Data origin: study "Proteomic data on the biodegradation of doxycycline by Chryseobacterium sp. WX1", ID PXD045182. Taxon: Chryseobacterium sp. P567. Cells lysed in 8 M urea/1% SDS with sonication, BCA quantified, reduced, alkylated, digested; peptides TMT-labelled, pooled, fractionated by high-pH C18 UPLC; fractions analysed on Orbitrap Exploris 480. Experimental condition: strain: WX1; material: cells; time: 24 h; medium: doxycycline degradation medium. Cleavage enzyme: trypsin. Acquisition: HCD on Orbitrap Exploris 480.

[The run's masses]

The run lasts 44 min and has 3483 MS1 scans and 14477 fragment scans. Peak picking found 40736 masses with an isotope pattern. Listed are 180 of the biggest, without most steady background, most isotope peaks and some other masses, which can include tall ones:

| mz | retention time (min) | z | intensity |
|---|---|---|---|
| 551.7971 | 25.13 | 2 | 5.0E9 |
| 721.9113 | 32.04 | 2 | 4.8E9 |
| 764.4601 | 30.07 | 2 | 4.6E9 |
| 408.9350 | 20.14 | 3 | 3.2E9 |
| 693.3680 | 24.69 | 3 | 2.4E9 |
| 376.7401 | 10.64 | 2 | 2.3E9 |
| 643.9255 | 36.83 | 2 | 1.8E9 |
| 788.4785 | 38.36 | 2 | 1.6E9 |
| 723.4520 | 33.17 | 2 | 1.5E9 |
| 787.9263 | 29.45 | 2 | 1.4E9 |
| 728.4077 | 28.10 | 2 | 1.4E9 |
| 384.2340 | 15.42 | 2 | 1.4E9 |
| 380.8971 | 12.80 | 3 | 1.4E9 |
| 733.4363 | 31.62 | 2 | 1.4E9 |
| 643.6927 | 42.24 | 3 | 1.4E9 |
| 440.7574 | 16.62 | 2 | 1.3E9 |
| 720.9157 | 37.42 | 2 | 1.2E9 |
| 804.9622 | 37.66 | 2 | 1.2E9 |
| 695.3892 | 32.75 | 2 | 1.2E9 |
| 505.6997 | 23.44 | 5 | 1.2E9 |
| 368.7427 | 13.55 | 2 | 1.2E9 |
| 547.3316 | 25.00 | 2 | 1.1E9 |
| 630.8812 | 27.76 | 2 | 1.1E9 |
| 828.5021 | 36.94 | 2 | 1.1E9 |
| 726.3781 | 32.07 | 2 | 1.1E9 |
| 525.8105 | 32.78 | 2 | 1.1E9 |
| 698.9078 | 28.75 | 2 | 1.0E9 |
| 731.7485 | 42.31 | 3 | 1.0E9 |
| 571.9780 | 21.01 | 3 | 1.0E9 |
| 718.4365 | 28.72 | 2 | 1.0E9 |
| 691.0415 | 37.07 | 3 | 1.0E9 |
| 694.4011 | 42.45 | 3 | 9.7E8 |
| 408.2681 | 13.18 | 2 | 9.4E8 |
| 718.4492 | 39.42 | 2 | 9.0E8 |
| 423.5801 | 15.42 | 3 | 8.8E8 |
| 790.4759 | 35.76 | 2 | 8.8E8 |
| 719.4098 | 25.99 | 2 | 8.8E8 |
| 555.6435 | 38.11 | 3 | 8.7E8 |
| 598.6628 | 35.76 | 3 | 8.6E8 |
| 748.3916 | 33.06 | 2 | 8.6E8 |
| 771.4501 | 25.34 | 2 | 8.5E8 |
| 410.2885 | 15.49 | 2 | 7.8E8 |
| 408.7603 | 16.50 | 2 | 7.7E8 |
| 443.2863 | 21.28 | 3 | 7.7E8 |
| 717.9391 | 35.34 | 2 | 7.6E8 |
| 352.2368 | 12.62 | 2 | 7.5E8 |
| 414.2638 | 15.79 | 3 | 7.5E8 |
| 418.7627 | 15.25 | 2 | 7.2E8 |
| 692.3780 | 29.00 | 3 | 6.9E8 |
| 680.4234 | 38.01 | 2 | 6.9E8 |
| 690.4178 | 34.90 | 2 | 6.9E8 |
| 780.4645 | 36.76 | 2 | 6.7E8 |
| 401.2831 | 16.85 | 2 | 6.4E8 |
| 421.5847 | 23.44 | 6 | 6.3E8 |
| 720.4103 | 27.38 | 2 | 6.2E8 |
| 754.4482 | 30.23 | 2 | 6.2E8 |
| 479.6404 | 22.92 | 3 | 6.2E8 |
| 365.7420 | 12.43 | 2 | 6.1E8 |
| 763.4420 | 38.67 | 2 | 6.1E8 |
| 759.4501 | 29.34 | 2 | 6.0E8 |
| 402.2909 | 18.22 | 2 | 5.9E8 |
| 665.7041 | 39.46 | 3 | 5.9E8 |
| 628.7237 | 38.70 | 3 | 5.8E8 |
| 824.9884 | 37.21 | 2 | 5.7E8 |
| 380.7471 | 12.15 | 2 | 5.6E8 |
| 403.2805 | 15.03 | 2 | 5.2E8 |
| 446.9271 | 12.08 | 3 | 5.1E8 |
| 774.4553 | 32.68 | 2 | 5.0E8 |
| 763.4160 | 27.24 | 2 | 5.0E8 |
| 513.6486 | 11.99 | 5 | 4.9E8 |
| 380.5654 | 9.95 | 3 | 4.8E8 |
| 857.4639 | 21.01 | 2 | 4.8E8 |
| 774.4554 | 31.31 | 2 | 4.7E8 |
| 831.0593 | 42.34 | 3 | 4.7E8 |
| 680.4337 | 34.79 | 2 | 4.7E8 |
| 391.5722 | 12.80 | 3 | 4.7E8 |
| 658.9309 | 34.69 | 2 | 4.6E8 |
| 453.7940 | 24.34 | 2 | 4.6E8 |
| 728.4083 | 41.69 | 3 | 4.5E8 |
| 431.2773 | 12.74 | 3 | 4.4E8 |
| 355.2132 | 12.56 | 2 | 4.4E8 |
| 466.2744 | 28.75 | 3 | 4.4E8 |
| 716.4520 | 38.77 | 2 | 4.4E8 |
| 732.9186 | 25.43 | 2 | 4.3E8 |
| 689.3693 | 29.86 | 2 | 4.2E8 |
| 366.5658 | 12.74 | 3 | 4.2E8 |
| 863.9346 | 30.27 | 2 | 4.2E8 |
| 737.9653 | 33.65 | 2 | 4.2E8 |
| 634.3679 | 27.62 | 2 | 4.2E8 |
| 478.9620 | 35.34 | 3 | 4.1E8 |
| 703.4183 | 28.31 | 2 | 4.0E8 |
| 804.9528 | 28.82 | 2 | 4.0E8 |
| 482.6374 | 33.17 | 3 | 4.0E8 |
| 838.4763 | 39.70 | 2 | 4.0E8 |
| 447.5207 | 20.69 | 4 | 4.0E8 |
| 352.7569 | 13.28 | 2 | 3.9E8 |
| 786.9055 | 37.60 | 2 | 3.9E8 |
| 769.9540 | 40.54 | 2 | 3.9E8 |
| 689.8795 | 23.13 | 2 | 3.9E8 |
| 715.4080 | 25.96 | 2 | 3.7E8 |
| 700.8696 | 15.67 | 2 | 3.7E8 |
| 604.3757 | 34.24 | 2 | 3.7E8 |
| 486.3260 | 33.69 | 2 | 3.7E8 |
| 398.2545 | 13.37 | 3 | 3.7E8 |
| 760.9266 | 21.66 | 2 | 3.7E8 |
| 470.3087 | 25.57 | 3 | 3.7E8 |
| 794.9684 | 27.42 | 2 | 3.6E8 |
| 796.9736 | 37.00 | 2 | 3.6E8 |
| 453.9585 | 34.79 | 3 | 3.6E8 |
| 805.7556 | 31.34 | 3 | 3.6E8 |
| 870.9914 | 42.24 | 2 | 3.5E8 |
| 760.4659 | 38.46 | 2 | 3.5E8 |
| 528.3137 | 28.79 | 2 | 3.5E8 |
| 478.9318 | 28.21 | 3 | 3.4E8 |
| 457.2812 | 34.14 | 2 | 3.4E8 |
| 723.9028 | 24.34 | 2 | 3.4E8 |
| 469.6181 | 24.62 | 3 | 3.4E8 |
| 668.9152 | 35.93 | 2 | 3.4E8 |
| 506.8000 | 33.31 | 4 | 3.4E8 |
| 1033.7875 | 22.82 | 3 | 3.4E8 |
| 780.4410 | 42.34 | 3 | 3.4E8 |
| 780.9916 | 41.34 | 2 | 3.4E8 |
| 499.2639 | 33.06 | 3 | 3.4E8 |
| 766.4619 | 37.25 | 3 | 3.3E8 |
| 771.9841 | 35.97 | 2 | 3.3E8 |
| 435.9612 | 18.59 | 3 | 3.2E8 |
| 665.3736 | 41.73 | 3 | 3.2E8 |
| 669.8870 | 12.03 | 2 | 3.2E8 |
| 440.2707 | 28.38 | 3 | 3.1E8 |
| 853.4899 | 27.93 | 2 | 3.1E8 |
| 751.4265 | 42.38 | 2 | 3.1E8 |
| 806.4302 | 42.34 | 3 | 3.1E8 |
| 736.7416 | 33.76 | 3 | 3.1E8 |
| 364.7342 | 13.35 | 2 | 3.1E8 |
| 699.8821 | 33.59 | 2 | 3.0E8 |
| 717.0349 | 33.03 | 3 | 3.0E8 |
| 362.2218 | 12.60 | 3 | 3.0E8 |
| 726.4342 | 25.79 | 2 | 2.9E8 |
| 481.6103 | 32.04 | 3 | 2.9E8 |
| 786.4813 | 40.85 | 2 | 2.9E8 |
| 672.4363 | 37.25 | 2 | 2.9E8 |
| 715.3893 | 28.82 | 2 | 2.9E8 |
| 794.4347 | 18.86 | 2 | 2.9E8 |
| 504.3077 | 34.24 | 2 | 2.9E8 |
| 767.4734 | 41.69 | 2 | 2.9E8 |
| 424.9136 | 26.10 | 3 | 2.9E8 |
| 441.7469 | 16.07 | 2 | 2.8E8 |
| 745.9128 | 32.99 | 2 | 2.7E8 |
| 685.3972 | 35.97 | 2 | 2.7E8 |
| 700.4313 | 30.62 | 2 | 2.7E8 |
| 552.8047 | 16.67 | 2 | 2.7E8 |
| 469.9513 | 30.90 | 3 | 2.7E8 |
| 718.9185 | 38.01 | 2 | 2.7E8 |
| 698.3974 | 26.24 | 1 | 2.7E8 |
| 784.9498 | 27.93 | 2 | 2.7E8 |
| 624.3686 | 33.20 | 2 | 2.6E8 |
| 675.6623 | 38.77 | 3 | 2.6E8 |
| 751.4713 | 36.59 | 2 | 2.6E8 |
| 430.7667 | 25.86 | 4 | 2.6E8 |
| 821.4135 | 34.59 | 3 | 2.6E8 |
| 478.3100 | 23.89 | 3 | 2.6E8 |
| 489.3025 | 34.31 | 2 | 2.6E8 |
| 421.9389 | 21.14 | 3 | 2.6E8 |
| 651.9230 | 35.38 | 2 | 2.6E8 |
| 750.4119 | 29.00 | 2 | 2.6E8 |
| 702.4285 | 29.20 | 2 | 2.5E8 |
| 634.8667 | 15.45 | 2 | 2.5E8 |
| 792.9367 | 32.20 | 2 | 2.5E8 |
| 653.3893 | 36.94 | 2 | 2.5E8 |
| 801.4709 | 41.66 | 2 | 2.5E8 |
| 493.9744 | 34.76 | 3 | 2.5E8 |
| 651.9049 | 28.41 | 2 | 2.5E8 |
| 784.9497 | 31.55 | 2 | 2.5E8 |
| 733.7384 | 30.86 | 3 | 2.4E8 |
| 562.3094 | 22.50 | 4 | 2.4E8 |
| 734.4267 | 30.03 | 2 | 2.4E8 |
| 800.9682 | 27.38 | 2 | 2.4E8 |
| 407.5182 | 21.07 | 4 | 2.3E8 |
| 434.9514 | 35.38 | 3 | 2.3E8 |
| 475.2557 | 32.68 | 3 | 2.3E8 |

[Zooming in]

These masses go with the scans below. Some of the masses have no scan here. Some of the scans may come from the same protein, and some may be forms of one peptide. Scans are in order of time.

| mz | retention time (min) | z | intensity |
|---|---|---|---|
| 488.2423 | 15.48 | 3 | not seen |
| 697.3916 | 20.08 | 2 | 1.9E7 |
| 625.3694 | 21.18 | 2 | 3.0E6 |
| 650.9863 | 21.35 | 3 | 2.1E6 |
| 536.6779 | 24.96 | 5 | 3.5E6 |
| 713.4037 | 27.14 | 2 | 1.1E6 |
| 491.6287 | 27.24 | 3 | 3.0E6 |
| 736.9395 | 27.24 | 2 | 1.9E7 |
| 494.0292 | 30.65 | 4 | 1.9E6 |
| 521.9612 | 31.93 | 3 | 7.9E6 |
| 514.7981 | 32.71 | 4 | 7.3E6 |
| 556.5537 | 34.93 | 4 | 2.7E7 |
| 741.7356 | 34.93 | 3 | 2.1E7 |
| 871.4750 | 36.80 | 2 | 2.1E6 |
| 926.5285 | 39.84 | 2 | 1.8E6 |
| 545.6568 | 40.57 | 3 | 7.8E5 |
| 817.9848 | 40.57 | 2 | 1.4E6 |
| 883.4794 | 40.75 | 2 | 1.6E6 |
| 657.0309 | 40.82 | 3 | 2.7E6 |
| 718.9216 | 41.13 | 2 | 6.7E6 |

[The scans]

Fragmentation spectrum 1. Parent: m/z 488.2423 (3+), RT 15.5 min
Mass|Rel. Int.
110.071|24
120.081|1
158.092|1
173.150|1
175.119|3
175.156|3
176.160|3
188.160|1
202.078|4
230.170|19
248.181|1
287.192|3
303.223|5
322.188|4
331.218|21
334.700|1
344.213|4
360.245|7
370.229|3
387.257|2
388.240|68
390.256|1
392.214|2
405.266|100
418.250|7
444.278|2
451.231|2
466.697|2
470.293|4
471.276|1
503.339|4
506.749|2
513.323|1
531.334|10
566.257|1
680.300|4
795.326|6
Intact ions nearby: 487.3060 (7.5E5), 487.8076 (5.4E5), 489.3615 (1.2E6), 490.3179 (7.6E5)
Identified fragments:
y1 +R: 175.119
y2 +F: 322.188
y3 +E: 451.231
y4 +D: 566.257
y5 +N: 680.300
y6 +D: 795.326
y7^2 +H: 466.697
b1 +[+229.1629]-T: 331.218
b2 +S: 418.250
b3 +L: 531.334
b4^2 +H: 334.700
b5^2 +D: 392.214
b7^2 +ND: 506.749
y1-NH3: 158.092
b3-H2O: 513.323
a1: 303.223
a2: 390.256
a3: 503.339
immonium H: 110.071
immonium F: 120.081
cleaved tag: 230.170
ID: [+229.1629]-TSLHDNDEFR (almost certain)
From: OmpA family protein (EU348_05915, A0A411DK75, Chryseobacterium indologenes)

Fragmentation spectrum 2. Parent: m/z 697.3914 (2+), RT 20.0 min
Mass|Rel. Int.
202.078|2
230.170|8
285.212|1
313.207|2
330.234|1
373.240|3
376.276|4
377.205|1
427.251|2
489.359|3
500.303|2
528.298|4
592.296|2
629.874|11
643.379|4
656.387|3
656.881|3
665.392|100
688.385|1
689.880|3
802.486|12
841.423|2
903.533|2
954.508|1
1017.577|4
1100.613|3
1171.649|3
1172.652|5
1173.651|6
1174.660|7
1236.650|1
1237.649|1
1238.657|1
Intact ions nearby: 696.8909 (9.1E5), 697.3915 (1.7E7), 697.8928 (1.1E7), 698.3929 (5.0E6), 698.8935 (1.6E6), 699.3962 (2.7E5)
Identified fragments:
y1 +K[+229.1629]: 376.276
y2 +L: 489.359
y5 +PSE: 802.486
y6 +T: 903.533
y7 +N: 1017.577
b1 +[+229.1629]-M[+15.9949]: 377.205
b3 +NT: 592.296
b2-CH4SO: 427.251
b3-CH4SO: 528.298
b6-CH4SO: 841.423
b7-CH4SO: 954.508
parent-CH4SO^2: 665.392
parent-H2O^2: 688.385
cleaved tag: 230.170
ID: [+229.1629]-M[+15.9949]NTPSELK[+229.1629] (highly likely)
From: Glycine cleavage system H protein (gcvH, A0A1Z3W7W9, Chryseobacterium indologenes)

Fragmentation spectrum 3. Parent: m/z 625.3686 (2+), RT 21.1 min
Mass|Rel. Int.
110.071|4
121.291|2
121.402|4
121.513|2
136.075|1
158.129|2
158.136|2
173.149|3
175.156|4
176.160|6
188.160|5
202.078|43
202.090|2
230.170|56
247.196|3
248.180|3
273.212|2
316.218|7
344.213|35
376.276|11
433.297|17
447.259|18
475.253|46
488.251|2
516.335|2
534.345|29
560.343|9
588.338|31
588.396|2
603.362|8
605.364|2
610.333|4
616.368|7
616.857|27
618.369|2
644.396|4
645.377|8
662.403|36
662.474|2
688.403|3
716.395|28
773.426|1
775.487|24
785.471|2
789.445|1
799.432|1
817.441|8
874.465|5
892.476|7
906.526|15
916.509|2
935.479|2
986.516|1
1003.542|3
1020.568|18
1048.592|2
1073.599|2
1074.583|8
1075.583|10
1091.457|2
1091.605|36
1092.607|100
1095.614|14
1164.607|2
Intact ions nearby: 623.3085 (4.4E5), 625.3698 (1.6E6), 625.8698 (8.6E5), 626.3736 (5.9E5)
Identified fragments:
y1 +K[+229.1629]: 376.276
y2 +G: 433.297
y3 +T: 534.345
y4 +Q: 662.403
y5 +I: 775.487
y6 +M: 906.526
b1 +[+229.1629]-N: 344.213
b2 +M: 475.253
b3 +I: 588.338
b4 +Q: 716.395
b5 +T: 817.441
b6 +G: 874.465
y3-H2O: 516.335
y4-H2O: 644.396
y4-NH3: 645.377
b5-H2O: 799.432
a1: 316.218
a2: 447.259
a3: 560.343
a4: 688.403
a5: 789.445
parent-H2O^2: 616.368
parent-NH3^2: 616.857
cleaved tag: 230.170
ID: [+229.1629]-NMIQTGK[+229.1629] (almost certain)
From: Beta-ketoacyl synthase (AOB46_09165, A0A0N0ZUZ9, Chryseobacterium indologenes)

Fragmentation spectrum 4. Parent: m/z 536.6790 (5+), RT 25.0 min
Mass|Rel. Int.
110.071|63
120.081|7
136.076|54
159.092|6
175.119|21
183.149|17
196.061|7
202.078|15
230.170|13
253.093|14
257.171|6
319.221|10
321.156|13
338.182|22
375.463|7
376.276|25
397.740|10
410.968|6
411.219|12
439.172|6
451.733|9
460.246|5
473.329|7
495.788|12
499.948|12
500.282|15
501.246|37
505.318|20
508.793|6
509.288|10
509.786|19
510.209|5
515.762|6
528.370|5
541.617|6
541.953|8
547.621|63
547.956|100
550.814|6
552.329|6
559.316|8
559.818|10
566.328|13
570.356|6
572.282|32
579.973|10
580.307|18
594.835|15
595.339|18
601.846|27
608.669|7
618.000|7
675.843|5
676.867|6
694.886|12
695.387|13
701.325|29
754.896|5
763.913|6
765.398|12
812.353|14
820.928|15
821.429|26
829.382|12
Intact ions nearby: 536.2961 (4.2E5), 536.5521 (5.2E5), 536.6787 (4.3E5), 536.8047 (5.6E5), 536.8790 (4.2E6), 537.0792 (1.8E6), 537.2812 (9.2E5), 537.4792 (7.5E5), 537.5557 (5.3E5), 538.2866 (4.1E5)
Identified fragments:
y1 +R: 175.119
y2 +Y: 338.182
y3 +Y: 501.246
y4 +A: 572.282
y5 +E: 701.325
y6 +Q: 829.382
b3 +LGK[+229.1629]: 528.370
b5^2 +HE: 397.740
b7^2 +SH: 509.786
b8^2 +L: 566.328
b9^2 +A: 601.846
b10^2 +W: 694.886
b12^2 +HD: 820.928
b12^3: 547.621
b13^3 +P: 579.973
y2-NH3: 321.156
y6-NH3: 812.353
b11-NH3^2: 754.896
HD internal: 253.093
WHD internal: 439.172
AWHD internal: 510.209
immonium H: 110.071
immonium Y: 136.076
immonium W: 159.092
cleaved tag: 230.170
b12^3+i: 547.956
b13^3+i: 580.307
b10^2+i: 695.387
b12^2+i: 821.429
ID: LGK[+229.1629]HESHLAWHDPLQEAYYR (almost certain)
From: OmpA family protein (EU348_05915, A0A411DK75, Chryseobacterium indologenes)

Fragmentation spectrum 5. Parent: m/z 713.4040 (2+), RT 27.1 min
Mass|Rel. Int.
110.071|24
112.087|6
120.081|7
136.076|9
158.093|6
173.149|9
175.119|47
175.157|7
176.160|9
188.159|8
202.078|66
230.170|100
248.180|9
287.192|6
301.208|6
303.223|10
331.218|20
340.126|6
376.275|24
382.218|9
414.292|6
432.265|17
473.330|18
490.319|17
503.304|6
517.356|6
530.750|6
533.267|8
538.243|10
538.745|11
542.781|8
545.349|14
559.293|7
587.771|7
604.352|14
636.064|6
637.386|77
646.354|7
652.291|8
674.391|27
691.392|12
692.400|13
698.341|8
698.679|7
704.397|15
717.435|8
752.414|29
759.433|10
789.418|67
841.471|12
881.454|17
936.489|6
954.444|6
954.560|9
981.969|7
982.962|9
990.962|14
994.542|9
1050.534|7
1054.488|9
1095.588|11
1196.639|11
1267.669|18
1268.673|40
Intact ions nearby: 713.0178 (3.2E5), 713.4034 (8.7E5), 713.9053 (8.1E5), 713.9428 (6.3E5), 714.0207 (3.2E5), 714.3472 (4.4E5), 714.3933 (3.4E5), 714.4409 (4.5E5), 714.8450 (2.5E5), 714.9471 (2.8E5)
Identified fragments:
y1 +K[+229.1629]: 376.275
y2 +N: 490.319
y3 +F: 637.386
y4 +N[+0.9840]: 752.414
y5 +E: 881.454
y6 +I: 994.542
y7 +T: 1095.588
b1 +[+229.1629]-T: 331.218
b2 +T: 432.265
b3 +I: 545.349
b4 +E: 674.391
b5 +N[+0.9840]: 789.418
b6 +F: 936.489
b7 +N: 1050.534
a1: 303.223
a3: 517.356
parent-H2O^2: 704.397
immonium F: 120.081
cleaved tag: 230.170
ID: [+229.1629]-TTIEN[+0.9840]FNK[+229.1629] (almost certain)
From: N-acetyl-alpha-D-glucosaminyl L-malate synthase BshA (bshA, A0A5R9PMK5, Chryseobacterium indologenes)

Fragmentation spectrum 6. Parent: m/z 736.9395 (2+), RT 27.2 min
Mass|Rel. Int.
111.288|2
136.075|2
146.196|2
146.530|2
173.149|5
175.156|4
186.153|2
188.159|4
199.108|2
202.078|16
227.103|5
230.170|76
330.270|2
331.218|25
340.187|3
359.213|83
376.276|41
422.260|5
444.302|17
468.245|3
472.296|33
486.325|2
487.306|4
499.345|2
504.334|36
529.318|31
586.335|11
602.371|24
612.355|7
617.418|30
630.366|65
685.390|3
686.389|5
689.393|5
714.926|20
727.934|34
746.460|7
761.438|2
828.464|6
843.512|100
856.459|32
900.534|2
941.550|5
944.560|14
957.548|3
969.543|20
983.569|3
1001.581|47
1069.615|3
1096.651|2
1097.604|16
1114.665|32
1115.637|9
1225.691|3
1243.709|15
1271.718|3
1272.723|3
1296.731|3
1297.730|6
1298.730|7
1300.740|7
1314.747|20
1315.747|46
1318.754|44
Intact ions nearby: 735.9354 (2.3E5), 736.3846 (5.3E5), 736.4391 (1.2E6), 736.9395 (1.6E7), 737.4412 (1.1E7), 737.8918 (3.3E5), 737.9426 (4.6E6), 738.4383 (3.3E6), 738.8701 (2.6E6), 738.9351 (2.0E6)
Identified fragments:
y1 +K[+229.1629]: 376.276
y2 +Q: 504.334
y3 +I: 617.418
y4 +E: 746.460
y5 +P: 843.512
y5^2: 422.260
y6 +T: 944.560
y7 +G: 1001.581
y8 +I: 1114.665
b1 +[+229.1629]-E: 359.213
b2 +I: 472.296
b3 +G: 529.318
b4 +T: 630.366
b6 +PE: 856.459
b7 +I: 969.543
b8 +Q: 1097.604
y2-H2O: 486.325
y2-NH3: 487.306
y7-H2O: 983.569
y8-H2O: 1096.651
b4-H2O: 612.355
a1: 331.218
a2: 444.302
a4: 602.371
a6: 828.464
a7: 941.550
a8: 1069.615
parent-H2O^2: 727.934
TP internal: 199.108
PE internal: 227.103
PEI internal: 340.187
PEIQ internal: 468.245
cleaved tag: 230.170
ID: [+229.1629]-EIGTPEIQK[+229.1629] (almost certain)
From: beta-N-acetylhexosaminidase (EU348_08710, A0A411DLK2, Chryseobacterium indologenes)

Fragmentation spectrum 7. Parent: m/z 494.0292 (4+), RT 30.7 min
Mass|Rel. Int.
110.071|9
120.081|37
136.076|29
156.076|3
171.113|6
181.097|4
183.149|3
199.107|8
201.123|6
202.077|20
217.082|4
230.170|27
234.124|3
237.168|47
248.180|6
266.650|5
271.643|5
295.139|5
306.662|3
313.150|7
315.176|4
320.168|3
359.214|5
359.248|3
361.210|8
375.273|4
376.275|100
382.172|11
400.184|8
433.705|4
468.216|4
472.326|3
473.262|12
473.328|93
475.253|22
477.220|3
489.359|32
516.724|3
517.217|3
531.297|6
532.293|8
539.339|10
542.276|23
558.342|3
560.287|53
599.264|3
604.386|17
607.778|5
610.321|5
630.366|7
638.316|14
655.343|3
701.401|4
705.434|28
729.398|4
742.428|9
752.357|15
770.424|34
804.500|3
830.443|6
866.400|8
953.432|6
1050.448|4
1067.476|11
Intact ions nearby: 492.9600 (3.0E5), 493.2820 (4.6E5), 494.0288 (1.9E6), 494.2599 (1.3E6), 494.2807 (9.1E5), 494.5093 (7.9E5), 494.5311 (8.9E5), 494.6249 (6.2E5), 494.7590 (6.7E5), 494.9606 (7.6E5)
Identified fragments:
y1 +K[+229.1629]: 376.275
y2 +I: 489.359
y3 +D: 604.386
y4 +T: 705.434
y5 +V: 804.500
b1 +[+229.1629]-E: 359.214
b3 +NS: 560.287
b5 +PL: 770.424
y1-NH3: 359.248
b3-H2O: 542.276
a3: 532.293
a5: 742.428
PTN-H2O internal: 295.139
PTN internal: 313.150
PTNS internal: 400.184
PLPTNS internal: 610.321
cleaved tag: 230.170
ID: [+229.1629]-ENSPLPTNSVTDIK[+229.1629] (almost certain)
From: T9SS type A sorting domain-containing protein (EU348_14810, A0A411DPX4, Chryseobacterium indologenes)
Apparently also in the isolation window: [+229.1629]-TAEVAELYK[+229.1629] [z=3] - b3 531.297, y2 539.339, b4 630.366, b5 701.401, b6 830.443

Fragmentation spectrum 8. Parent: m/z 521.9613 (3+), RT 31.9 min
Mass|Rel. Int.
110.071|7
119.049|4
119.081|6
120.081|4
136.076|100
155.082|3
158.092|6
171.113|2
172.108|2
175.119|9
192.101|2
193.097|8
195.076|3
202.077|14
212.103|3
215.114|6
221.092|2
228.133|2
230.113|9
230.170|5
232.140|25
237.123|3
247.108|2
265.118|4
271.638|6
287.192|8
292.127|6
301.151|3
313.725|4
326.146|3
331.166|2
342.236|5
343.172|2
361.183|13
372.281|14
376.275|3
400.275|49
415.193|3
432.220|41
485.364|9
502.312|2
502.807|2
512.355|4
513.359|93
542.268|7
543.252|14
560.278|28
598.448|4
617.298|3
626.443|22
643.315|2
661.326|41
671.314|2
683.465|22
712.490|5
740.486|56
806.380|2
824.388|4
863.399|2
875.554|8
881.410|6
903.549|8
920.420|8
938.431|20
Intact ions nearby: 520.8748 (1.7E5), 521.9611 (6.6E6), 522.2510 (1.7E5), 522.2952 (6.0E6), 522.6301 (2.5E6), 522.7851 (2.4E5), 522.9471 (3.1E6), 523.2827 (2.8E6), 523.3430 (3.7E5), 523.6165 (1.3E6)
Identified fragments:
y1 +R: 175.119
y2 +G: 232.140
y3 +E: 361.183
y4 +A: 432.220
y5 +Q: 560.278
y6 +T: 661.326
y6^2: 331.166
y7 +Y: 824.388
y8 +G: 881.410
y9 +G: 938.431
b1 +[+229.1629]-G: 287.192
b2 +I: 400.275
b3 +L: 513.359
b4 +L: 626.443
b5 +G: 683.465
b6 +G: 740.486
b7 +Y: 903.549
y1-NH3: 158.092
y2-NH3: 215.114
y3-H2O: 343.172
y4-NH3: 415.193
y5-H2O: 542.268
y5-NH3: 543.252
y5-H2O^2: 271.638
y6-H2O: 643.315
y7-H2O: 806.380
y8-H2O: 863.399
y9-H2O: 920.420
a2: 372.281
a3: 485.364
a4: 598.448
a6: 712.490
a7: 875.554
LG internal: 171.113
GY-CO internal: 193.097
TQ-H2O internal: 212.103
GY internal: 221.092
LGG internal: 228.133
TQ internal: 230.113
YT-CO internal: 237.123
YT-H2O internal: 247.108
YT internal: 265.118
TQA internal: 301.151
immonium Y: 136.076
cleaved tag: 230.170
ID: [+229.1629]-GILLGGYTQAEGR (almost certain)
From: T9SS type A sorting domain-containing protein (EU348_04540, A0A411DJF3, Chryseobacterium indologenes)

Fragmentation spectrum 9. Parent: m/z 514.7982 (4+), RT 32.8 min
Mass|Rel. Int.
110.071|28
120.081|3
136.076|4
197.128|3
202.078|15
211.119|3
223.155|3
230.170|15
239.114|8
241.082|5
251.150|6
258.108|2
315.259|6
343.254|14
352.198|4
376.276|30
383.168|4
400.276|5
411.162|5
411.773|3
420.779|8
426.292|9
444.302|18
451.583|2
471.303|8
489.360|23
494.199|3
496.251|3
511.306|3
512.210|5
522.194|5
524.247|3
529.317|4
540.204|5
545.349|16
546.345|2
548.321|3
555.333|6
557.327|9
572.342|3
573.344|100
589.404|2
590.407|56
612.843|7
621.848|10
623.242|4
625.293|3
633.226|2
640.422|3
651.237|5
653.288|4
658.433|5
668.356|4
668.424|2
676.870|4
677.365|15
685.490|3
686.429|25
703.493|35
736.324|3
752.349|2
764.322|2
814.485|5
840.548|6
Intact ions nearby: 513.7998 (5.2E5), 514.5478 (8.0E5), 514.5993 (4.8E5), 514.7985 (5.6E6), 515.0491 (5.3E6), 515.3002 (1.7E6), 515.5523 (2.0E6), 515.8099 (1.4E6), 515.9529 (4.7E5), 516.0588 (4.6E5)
Identified fragments:
y1 +K[+229.1629]: 376.276
y2 +L: 489.360
y3 +T: 590.407
y4 +L: 703.493
y5 +H: 840.548
y5^2: 420.779
y6^2 +T: 471.303
y8^2 +GD: 557.327
y9^2 +E: 621.848
b1 +[+229.1629]-I: 343.254
b2 +T: 444.302
b3 +E: 573.344
b4 +L: 686.429
b5 +Q: 814.485
y5-H2O^2: 411.773
y8-H2O^2: 548.321
y9-H2O^2: 612.843
y10-H2O^2: 676.870
y10-NH3^2: 677.365
b2-H2O: 426.292
b3-H2O: 555.333
b4-H2O: 668.424
a1: 315.259
a3: 545.349
a4: 658.433
TH-CO internal: 211.119
HL-CO internal: 223.155
TH internal: 239.114
HL internal: 251.150
QE internal: 258.108
THL internal: 352.198
GDTH internal: 411.162
immonium H: 110.071
cleaved tag: 230.170
ID: [+229.1629]-ITELQEGDTHLTLK[+229.1629] (almost certain)
From: Nitronate monooxygenase (EU348_16515, A0A411DU54, Chryseobacterium indologenes)

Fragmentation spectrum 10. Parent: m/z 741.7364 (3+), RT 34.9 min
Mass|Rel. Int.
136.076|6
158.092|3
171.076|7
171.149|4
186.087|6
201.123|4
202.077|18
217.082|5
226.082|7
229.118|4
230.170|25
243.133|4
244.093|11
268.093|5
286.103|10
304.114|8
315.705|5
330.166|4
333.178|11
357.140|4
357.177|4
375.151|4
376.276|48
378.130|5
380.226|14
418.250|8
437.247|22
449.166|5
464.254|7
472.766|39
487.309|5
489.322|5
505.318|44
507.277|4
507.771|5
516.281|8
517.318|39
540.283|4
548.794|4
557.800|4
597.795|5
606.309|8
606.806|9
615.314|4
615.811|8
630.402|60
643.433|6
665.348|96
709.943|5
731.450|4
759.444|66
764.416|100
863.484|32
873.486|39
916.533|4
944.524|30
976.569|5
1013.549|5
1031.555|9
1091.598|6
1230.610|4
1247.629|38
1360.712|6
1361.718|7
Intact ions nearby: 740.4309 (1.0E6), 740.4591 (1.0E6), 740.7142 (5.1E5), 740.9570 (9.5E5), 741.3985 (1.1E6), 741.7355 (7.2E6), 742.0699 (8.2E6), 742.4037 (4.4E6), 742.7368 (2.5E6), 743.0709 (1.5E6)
Identified fragments:
y1 +K[+229.1629]: 376.276
y2 +E: 505.318
y3 +C[+57.0215]: 665.348
y3^2: 333.178
y4 +V: 764.416
y5 +V: 863.484
y6 +L: 976.569
y7 +D: 1091.598
b2 +[+229.1629]-TS: 418.250
b3 +V: 517.318
b4 +L: 630.402
b5 +E: 759.444
b6 +N: 873.486
b7 +A: 944.524
b8 +S: 1031.555
b10 +TD: 1247.629
b11 +L: 1360.712
y2-H2O: 487.309
b8-H2O: 1013.549
b10-NH3: 1230.610
a3: 489.322
a5: 731.450
a7: 916.533
NA-CO internal: 158.092
NA internal: 186.087
DL-CO internal: 201.123
TD internal: 217.082
EN-H2O internal: 226.082
DL internal: 229.118
LE internal: 243.133
EN internal: 244.093
STD-H2O internal: 286.103
STD internal: 304.114
TDL internal: 330.166
LEN internal: 357.177
ASTD internal: 375.151
cleaved tag: 230.170
b11+i: 1361.718
ID: [+229.1629]-TSVLENASTDLVVC[+57.0215]EK[+229.1629] (almost certain)
From: OmpA family protein (EU348_05915, A0A411DK75, Chryseobacterium indologenes)

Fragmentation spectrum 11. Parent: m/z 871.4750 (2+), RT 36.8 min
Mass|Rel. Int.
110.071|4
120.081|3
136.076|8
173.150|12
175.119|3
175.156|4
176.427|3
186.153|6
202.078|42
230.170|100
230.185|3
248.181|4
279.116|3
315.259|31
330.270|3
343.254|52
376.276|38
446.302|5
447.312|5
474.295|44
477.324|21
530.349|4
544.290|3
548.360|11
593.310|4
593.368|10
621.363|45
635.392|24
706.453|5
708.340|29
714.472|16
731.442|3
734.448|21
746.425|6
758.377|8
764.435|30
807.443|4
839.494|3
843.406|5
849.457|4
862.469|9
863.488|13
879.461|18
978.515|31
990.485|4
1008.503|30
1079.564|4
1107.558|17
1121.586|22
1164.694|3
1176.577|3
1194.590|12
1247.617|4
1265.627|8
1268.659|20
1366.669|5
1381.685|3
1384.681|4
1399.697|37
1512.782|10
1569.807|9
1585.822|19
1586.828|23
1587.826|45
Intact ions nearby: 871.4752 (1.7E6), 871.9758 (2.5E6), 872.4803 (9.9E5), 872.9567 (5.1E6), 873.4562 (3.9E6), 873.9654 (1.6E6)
Identified fragments:
y1 +K[+229.1629]: 376.276
y2 +T: 477.324
y3 +A: 548.360
y4 +S: 635.392
y5 +E: 764.435
y6 +D: 879.461
y7 +E: 1008.503
y8 +I: 1121.586
y9 +F: 1268.659
y10 +M: 1399.697
b1 +[+229.1629]-I: 343.254
b2 +M: 474.295
b3 +F: 621.363
b4 +I: 734.448
b5 +E: 863.488
b6 +D: 978.515
b7 +E: 1107.558
b8 +S: 1194.590
b9 +A: 1265.627
b10 +T: 1366.669
y3-H2O: 530.349
y5-H2O: 746.425
y7-H2O: 990.485
y10-H2O: 1381.685
b8-H2O: 1176.577
b9-H2O: 1247.617
a1: 315.259
a2: 446.302
a3: 593.368
a4: 706.453
a7: 1079.564
parent-H2O^2: 862.469
MF internal: 279.116
immonium F: 120.081
cleaved tag: 230.170
ID: [+229.1629]-IMFIEDESATK[+229.1629] (almost certain)
From: Pyridoxamine 5'-phosphate oxidase (EU348_03595, A0A411DJ08, Chryseobacterium indologenes)

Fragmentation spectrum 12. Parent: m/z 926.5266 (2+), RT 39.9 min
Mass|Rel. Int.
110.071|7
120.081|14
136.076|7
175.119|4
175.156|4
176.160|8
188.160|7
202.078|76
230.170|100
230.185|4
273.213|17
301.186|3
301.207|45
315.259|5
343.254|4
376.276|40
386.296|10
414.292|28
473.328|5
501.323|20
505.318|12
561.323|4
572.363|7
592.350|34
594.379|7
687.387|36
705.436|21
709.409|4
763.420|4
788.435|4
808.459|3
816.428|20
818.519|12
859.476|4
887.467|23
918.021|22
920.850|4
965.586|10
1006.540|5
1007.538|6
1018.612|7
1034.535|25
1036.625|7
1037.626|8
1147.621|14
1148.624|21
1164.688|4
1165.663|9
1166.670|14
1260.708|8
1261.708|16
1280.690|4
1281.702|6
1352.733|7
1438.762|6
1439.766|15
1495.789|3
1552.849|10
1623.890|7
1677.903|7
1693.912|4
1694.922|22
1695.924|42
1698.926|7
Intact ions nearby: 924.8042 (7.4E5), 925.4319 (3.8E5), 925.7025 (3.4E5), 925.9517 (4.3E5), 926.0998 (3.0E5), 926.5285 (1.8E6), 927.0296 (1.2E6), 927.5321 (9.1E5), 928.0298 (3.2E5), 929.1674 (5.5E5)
Identified fragments:
y1 +K[+229.1629]: 376.276
y2 +E: 505.318
y3 +S: 592.350
y4 +L: 705.436
y5 +L: 818.519
y6 +F: 965.586
y7 +A: 1036.625
y8 +E: 1165.663
y9 +D: 1280.690
y11 +SA: 1438.762
b1 +[+229.1629]-A: 301.207
b2 +L: 414.292
b3 +S: 501.323
b4 +A: 572.363
b5 +D: 687.387
b6 +E: 816.428
b7 +A: 887.467
b8 +F: 1034.535
b9 +L: 1147.621
b10 +L: 1260.708
y7-H2O: 1018.612
a1: 273.213
a2: 386.296
a3: 473.328
a6: 788.435
a7: 859.476
a8: 1006.540
parent-NH3^2: 918.021
immonium F: 120.081
cleaved tag: 230.170
a8+i: 1007.538
y7+i: 1037.626
y9+i: 1281.702
ID: [+229.1629]-ALSADEAFLLSEK[+229.1629] (almost certain)
From: 5-formyltetrahydrofolate cyclo-ligase (EU348_12470, A0A411DNQ1, Chryseobacterium indologenes)

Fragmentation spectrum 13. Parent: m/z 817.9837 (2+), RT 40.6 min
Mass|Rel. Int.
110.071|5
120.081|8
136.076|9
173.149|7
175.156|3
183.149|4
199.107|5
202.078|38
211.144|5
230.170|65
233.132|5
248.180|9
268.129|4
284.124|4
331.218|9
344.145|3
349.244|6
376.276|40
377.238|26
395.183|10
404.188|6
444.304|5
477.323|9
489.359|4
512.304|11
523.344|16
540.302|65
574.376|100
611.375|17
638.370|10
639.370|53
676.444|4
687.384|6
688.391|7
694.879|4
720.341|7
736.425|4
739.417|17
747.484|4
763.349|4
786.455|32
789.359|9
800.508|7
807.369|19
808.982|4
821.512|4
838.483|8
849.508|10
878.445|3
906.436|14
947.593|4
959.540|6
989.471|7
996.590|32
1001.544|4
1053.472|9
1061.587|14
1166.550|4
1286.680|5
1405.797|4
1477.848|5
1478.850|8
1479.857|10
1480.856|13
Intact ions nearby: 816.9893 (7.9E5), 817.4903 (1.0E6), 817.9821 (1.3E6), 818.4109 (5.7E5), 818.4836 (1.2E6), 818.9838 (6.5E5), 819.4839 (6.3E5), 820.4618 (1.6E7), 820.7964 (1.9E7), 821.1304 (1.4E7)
Identified fragments:
y1 +K[+229.1629]: 376.276
y2 +T: 477.323
y3 +P: 574.376
y5 +PD: 786.455
y7 +PL: 996.590
b1 +[+229.1629]-F: 377.238
b2 +Y: 540.302
b3 +V: 639.370
b4 +P: 736.425
b5 +L: 849.508
b7 +PD: 1061.587
a1: 349.244
a2: 512.304
a3: 611.375
a5: 821.512
parent-H2O^2: 808.982
PL-CO internal: 183.149
PT internal: 199.107
PL internal: 211.144
immonium F: 120.081
immonium Y: 136.076
cleaved tag: 230.170
ID: [+229.1629]-FYVPLPDPTK[+229.1629] (almost certain)
From: DUF885 domain-containing protein (EU348_18890, A0A411DRY4, Chryseobacterium indologenes)

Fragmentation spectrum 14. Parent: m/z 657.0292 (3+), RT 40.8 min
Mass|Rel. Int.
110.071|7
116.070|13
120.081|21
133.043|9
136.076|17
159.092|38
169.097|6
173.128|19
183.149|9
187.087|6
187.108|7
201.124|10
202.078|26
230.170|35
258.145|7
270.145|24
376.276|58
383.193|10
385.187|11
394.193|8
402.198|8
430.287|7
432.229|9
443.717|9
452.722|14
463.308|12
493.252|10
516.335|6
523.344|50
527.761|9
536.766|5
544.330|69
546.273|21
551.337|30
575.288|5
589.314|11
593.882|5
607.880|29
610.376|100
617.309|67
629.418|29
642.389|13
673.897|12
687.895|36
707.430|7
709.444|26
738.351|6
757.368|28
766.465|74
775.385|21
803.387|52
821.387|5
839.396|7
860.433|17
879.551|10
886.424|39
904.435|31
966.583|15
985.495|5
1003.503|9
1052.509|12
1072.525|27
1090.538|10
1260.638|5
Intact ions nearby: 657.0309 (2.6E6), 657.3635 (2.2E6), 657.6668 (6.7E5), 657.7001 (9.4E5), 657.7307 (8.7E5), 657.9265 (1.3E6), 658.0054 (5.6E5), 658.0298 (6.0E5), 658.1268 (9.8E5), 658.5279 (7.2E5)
Identified fragments:
y1 +K[+229.1629]: 376.276
y2 +F: 523.344
y3 +S: 610.376
y4 +V: 709.444
y5 +G: 766.465
y6 +L: 879.551
y7 +S: 966.583
b2 +[+229.1629]-SD: 432.229
b3 +N: 546.273
b4 +A: 617.309
b5 +W: 803.387
b6 +T: 904.435
b7 +V: 1003.503
b8 +S: 1090.538
b10 +LG: 1260.638
b6-H2O: 886.424
b7-H2O: 985.495
b8-H2O: 1072.525
a4: 589.314
VS-H2O internal: 169.097
TV-CO internal: 173.128
VS internal: 187.108
TV internal: 201.124
SLG internal: 258.145
immonium F: 120.081
immonium W: 159.092
cleaved tag: 230.170
ID: [+229.1629]-SDNAWTVSLGVSFK[+229.1629] (almost certain)
From: OmpA family protein (EU348_05915, A0A411DK75, Chryseobacterium indologenes)

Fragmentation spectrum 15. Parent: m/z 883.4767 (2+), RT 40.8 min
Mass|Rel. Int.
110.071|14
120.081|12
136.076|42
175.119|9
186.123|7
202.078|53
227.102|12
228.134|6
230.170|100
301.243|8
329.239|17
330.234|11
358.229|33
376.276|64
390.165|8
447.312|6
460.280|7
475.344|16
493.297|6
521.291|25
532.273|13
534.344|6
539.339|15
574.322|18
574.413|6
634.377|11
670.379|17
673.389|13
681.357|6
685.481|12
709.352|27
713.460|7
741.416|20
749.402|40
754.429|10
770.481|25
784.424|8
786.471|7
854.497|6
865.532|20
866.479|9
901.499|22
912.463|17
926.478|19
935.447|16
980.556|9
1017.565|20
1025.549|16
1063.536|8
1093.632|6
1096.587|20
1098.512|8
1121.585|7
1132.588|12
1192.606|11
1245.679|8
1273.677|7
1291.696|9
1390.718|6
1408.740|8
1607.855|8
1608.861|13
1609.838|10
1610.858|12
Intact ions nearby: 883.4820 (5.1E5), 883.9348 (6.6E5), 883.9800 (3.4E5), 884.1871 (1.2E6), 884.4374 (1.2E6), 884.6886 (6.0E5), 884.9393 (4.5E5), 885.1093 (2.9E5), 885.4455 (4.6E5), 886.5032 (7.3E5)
Identified fragments:
y1 +K[+229.1629]: 376.276
y2 +Y: 539.339
y3 +M: 670.379
y4 +A: 741.416
y5 +L: 854.497
y6 +Y: 1017.565
y7 +D: 1132.588
y8 +I: 1245.679
y9 +Y: 1408.740
b1 +[+229.1629]-Q: 358.229
b2 +Y: 521.291
b3 +I: 634.377
b4 +D: 749.402
b5 +Y: 912.463
b6 +L: 1025.549
b7 +A: 1096.587
a1: 330.234
a2: 493.297
immonium Y: 136.076
cleaved tag: 230.170
ID: [+229.1629]-QYIDYLAMYK[+229.1629] (highly likely)
From: beta-N-acetylhexosaminidase (EU348_08710, A0A411DLK2, Chryseobacterium indologenes)

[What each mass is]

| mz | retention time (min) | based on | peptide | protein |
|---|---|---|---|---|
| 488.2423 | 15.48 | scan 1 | [+229.1629]-TSLHDNDEFR | OmpA family protein (A0A411DK75) |
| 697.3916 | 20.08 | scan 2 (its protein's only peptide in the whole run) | [+229.1629]-M[+15.9949]NTPSELK[+229.1629] | gcvH (rests on one peptide) |
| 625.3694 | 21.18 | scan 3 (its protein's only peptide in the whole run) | [+229.1629]-NMIQTGK[+229.1629] | Beta-ketoacyl synthase (A0A0N0ZUZ9) (rests on one peptide) |
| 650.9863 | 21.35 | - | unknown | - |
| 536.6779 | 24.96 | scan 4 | LGK[+229.1629]HESHLAWHDPLQEAYYR | OmpA family protein (A0A411DK75) |
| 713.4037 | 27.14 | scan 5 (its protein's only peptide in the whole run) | [+229.1629]-TTIEN[+0.9840]FNK[+229.1629] | bshA (rests on one peptide) |
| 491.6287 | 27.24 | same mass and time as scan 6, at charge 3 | [+229.1629]-EIGTPEIQK[+229.1629] | beta-N-acetylhexosaminidase (A0A411DLK2) |
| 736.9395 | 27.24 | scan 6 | [+229.1629]-EIGTPEIQK[+229.1629] | beta-N-acetylhexosaminidase (A0A411DLK2) |
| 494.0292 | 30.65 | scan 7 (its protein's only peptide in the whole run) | [+229.1629]-ENSPLPTNSVTDIK[+229.1629] | T9SS type A sorting domain-containing protein (A0A411DPX4) (rests on one peptide) |
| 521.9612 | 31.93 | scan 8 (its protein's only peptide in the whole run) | [+229.1629]-GILLGGYTQAEGR | T9SS type A sorting domain-containing protein (A0A411DJF3) (rests on one peptide) |
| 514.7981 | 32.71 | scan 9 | [+229.1629]-ITELQEGDTHLTLK[+229.1629] | Nitronate monooxygenase (A0A411DU54) |
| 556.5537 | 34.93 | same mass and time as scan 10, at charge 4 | [+229.1629]-TSVLENASTDLVVC[+57.0215]EK[+229.1629] | OmpA family protein (A0A411DK75) |
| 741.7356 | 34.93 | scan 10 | [+229.1629]-TSVLENASTDLVVC[+57.0215]EK[+229.1629] | OmpA family protein (A0A411DK75) |
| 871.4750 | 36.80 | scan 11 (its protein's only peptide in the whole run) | [+229.1629]-IMFIEDESATK[+229.1629] | Pyridoxamine 5'-phosphate oxidase (A0A411DJ08) (rests on one peptide) |
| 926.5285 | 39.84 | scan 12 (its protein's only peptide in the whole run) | [+229.1629]-ALSADEAFLLSEK[+229.1629] | 5-formyltetrahydrofolate cyclo-ligase (A0A411DNQ1) (rests on one peptide) |
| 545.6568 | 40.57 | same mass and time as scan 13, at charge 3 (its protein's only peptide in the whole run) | [+229.1629]-FYVPLPDPTK[+229.1629] | DUF885 domain-containing protein (A0A411DRY4) (rests on one peptide) |
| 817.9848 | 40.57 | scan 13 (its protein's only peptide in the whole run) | [+229.1629]-FYVPLPDPTK[+229.1629] | DUF885 domain-containing protein (A0A411DRY4) (rests on one peptide) |
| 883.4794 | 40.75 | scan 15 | [+229.1629]-QYIDYLAMYK[+229.1629] | beta-N-acetylhexosaminidase (A0A411DLK2) |
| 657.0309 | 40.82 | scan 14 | [+229.1629]-SDNAWTVSLGVSFK[+229.1629] | OmpA family protein (A0A411DK75) |
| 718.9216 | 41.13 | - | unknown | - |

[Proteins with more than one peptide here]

- Scans 1, 4, 10 and 14: 4 peptides of OmpA family protein (EU348_05915, A0A411DK75, Chryseobacterium indologenes). These scans cover residues 172-181 and 262-311 of its 371 residues.
- Scans 6 and 15: 2 peptides of beta-N-acetylhexosaminidase (EU348_08710, A0A411DLK2, Chryseobacterium indologenes). These scans cover residues 170-179 and 698-706 of its 754 residues.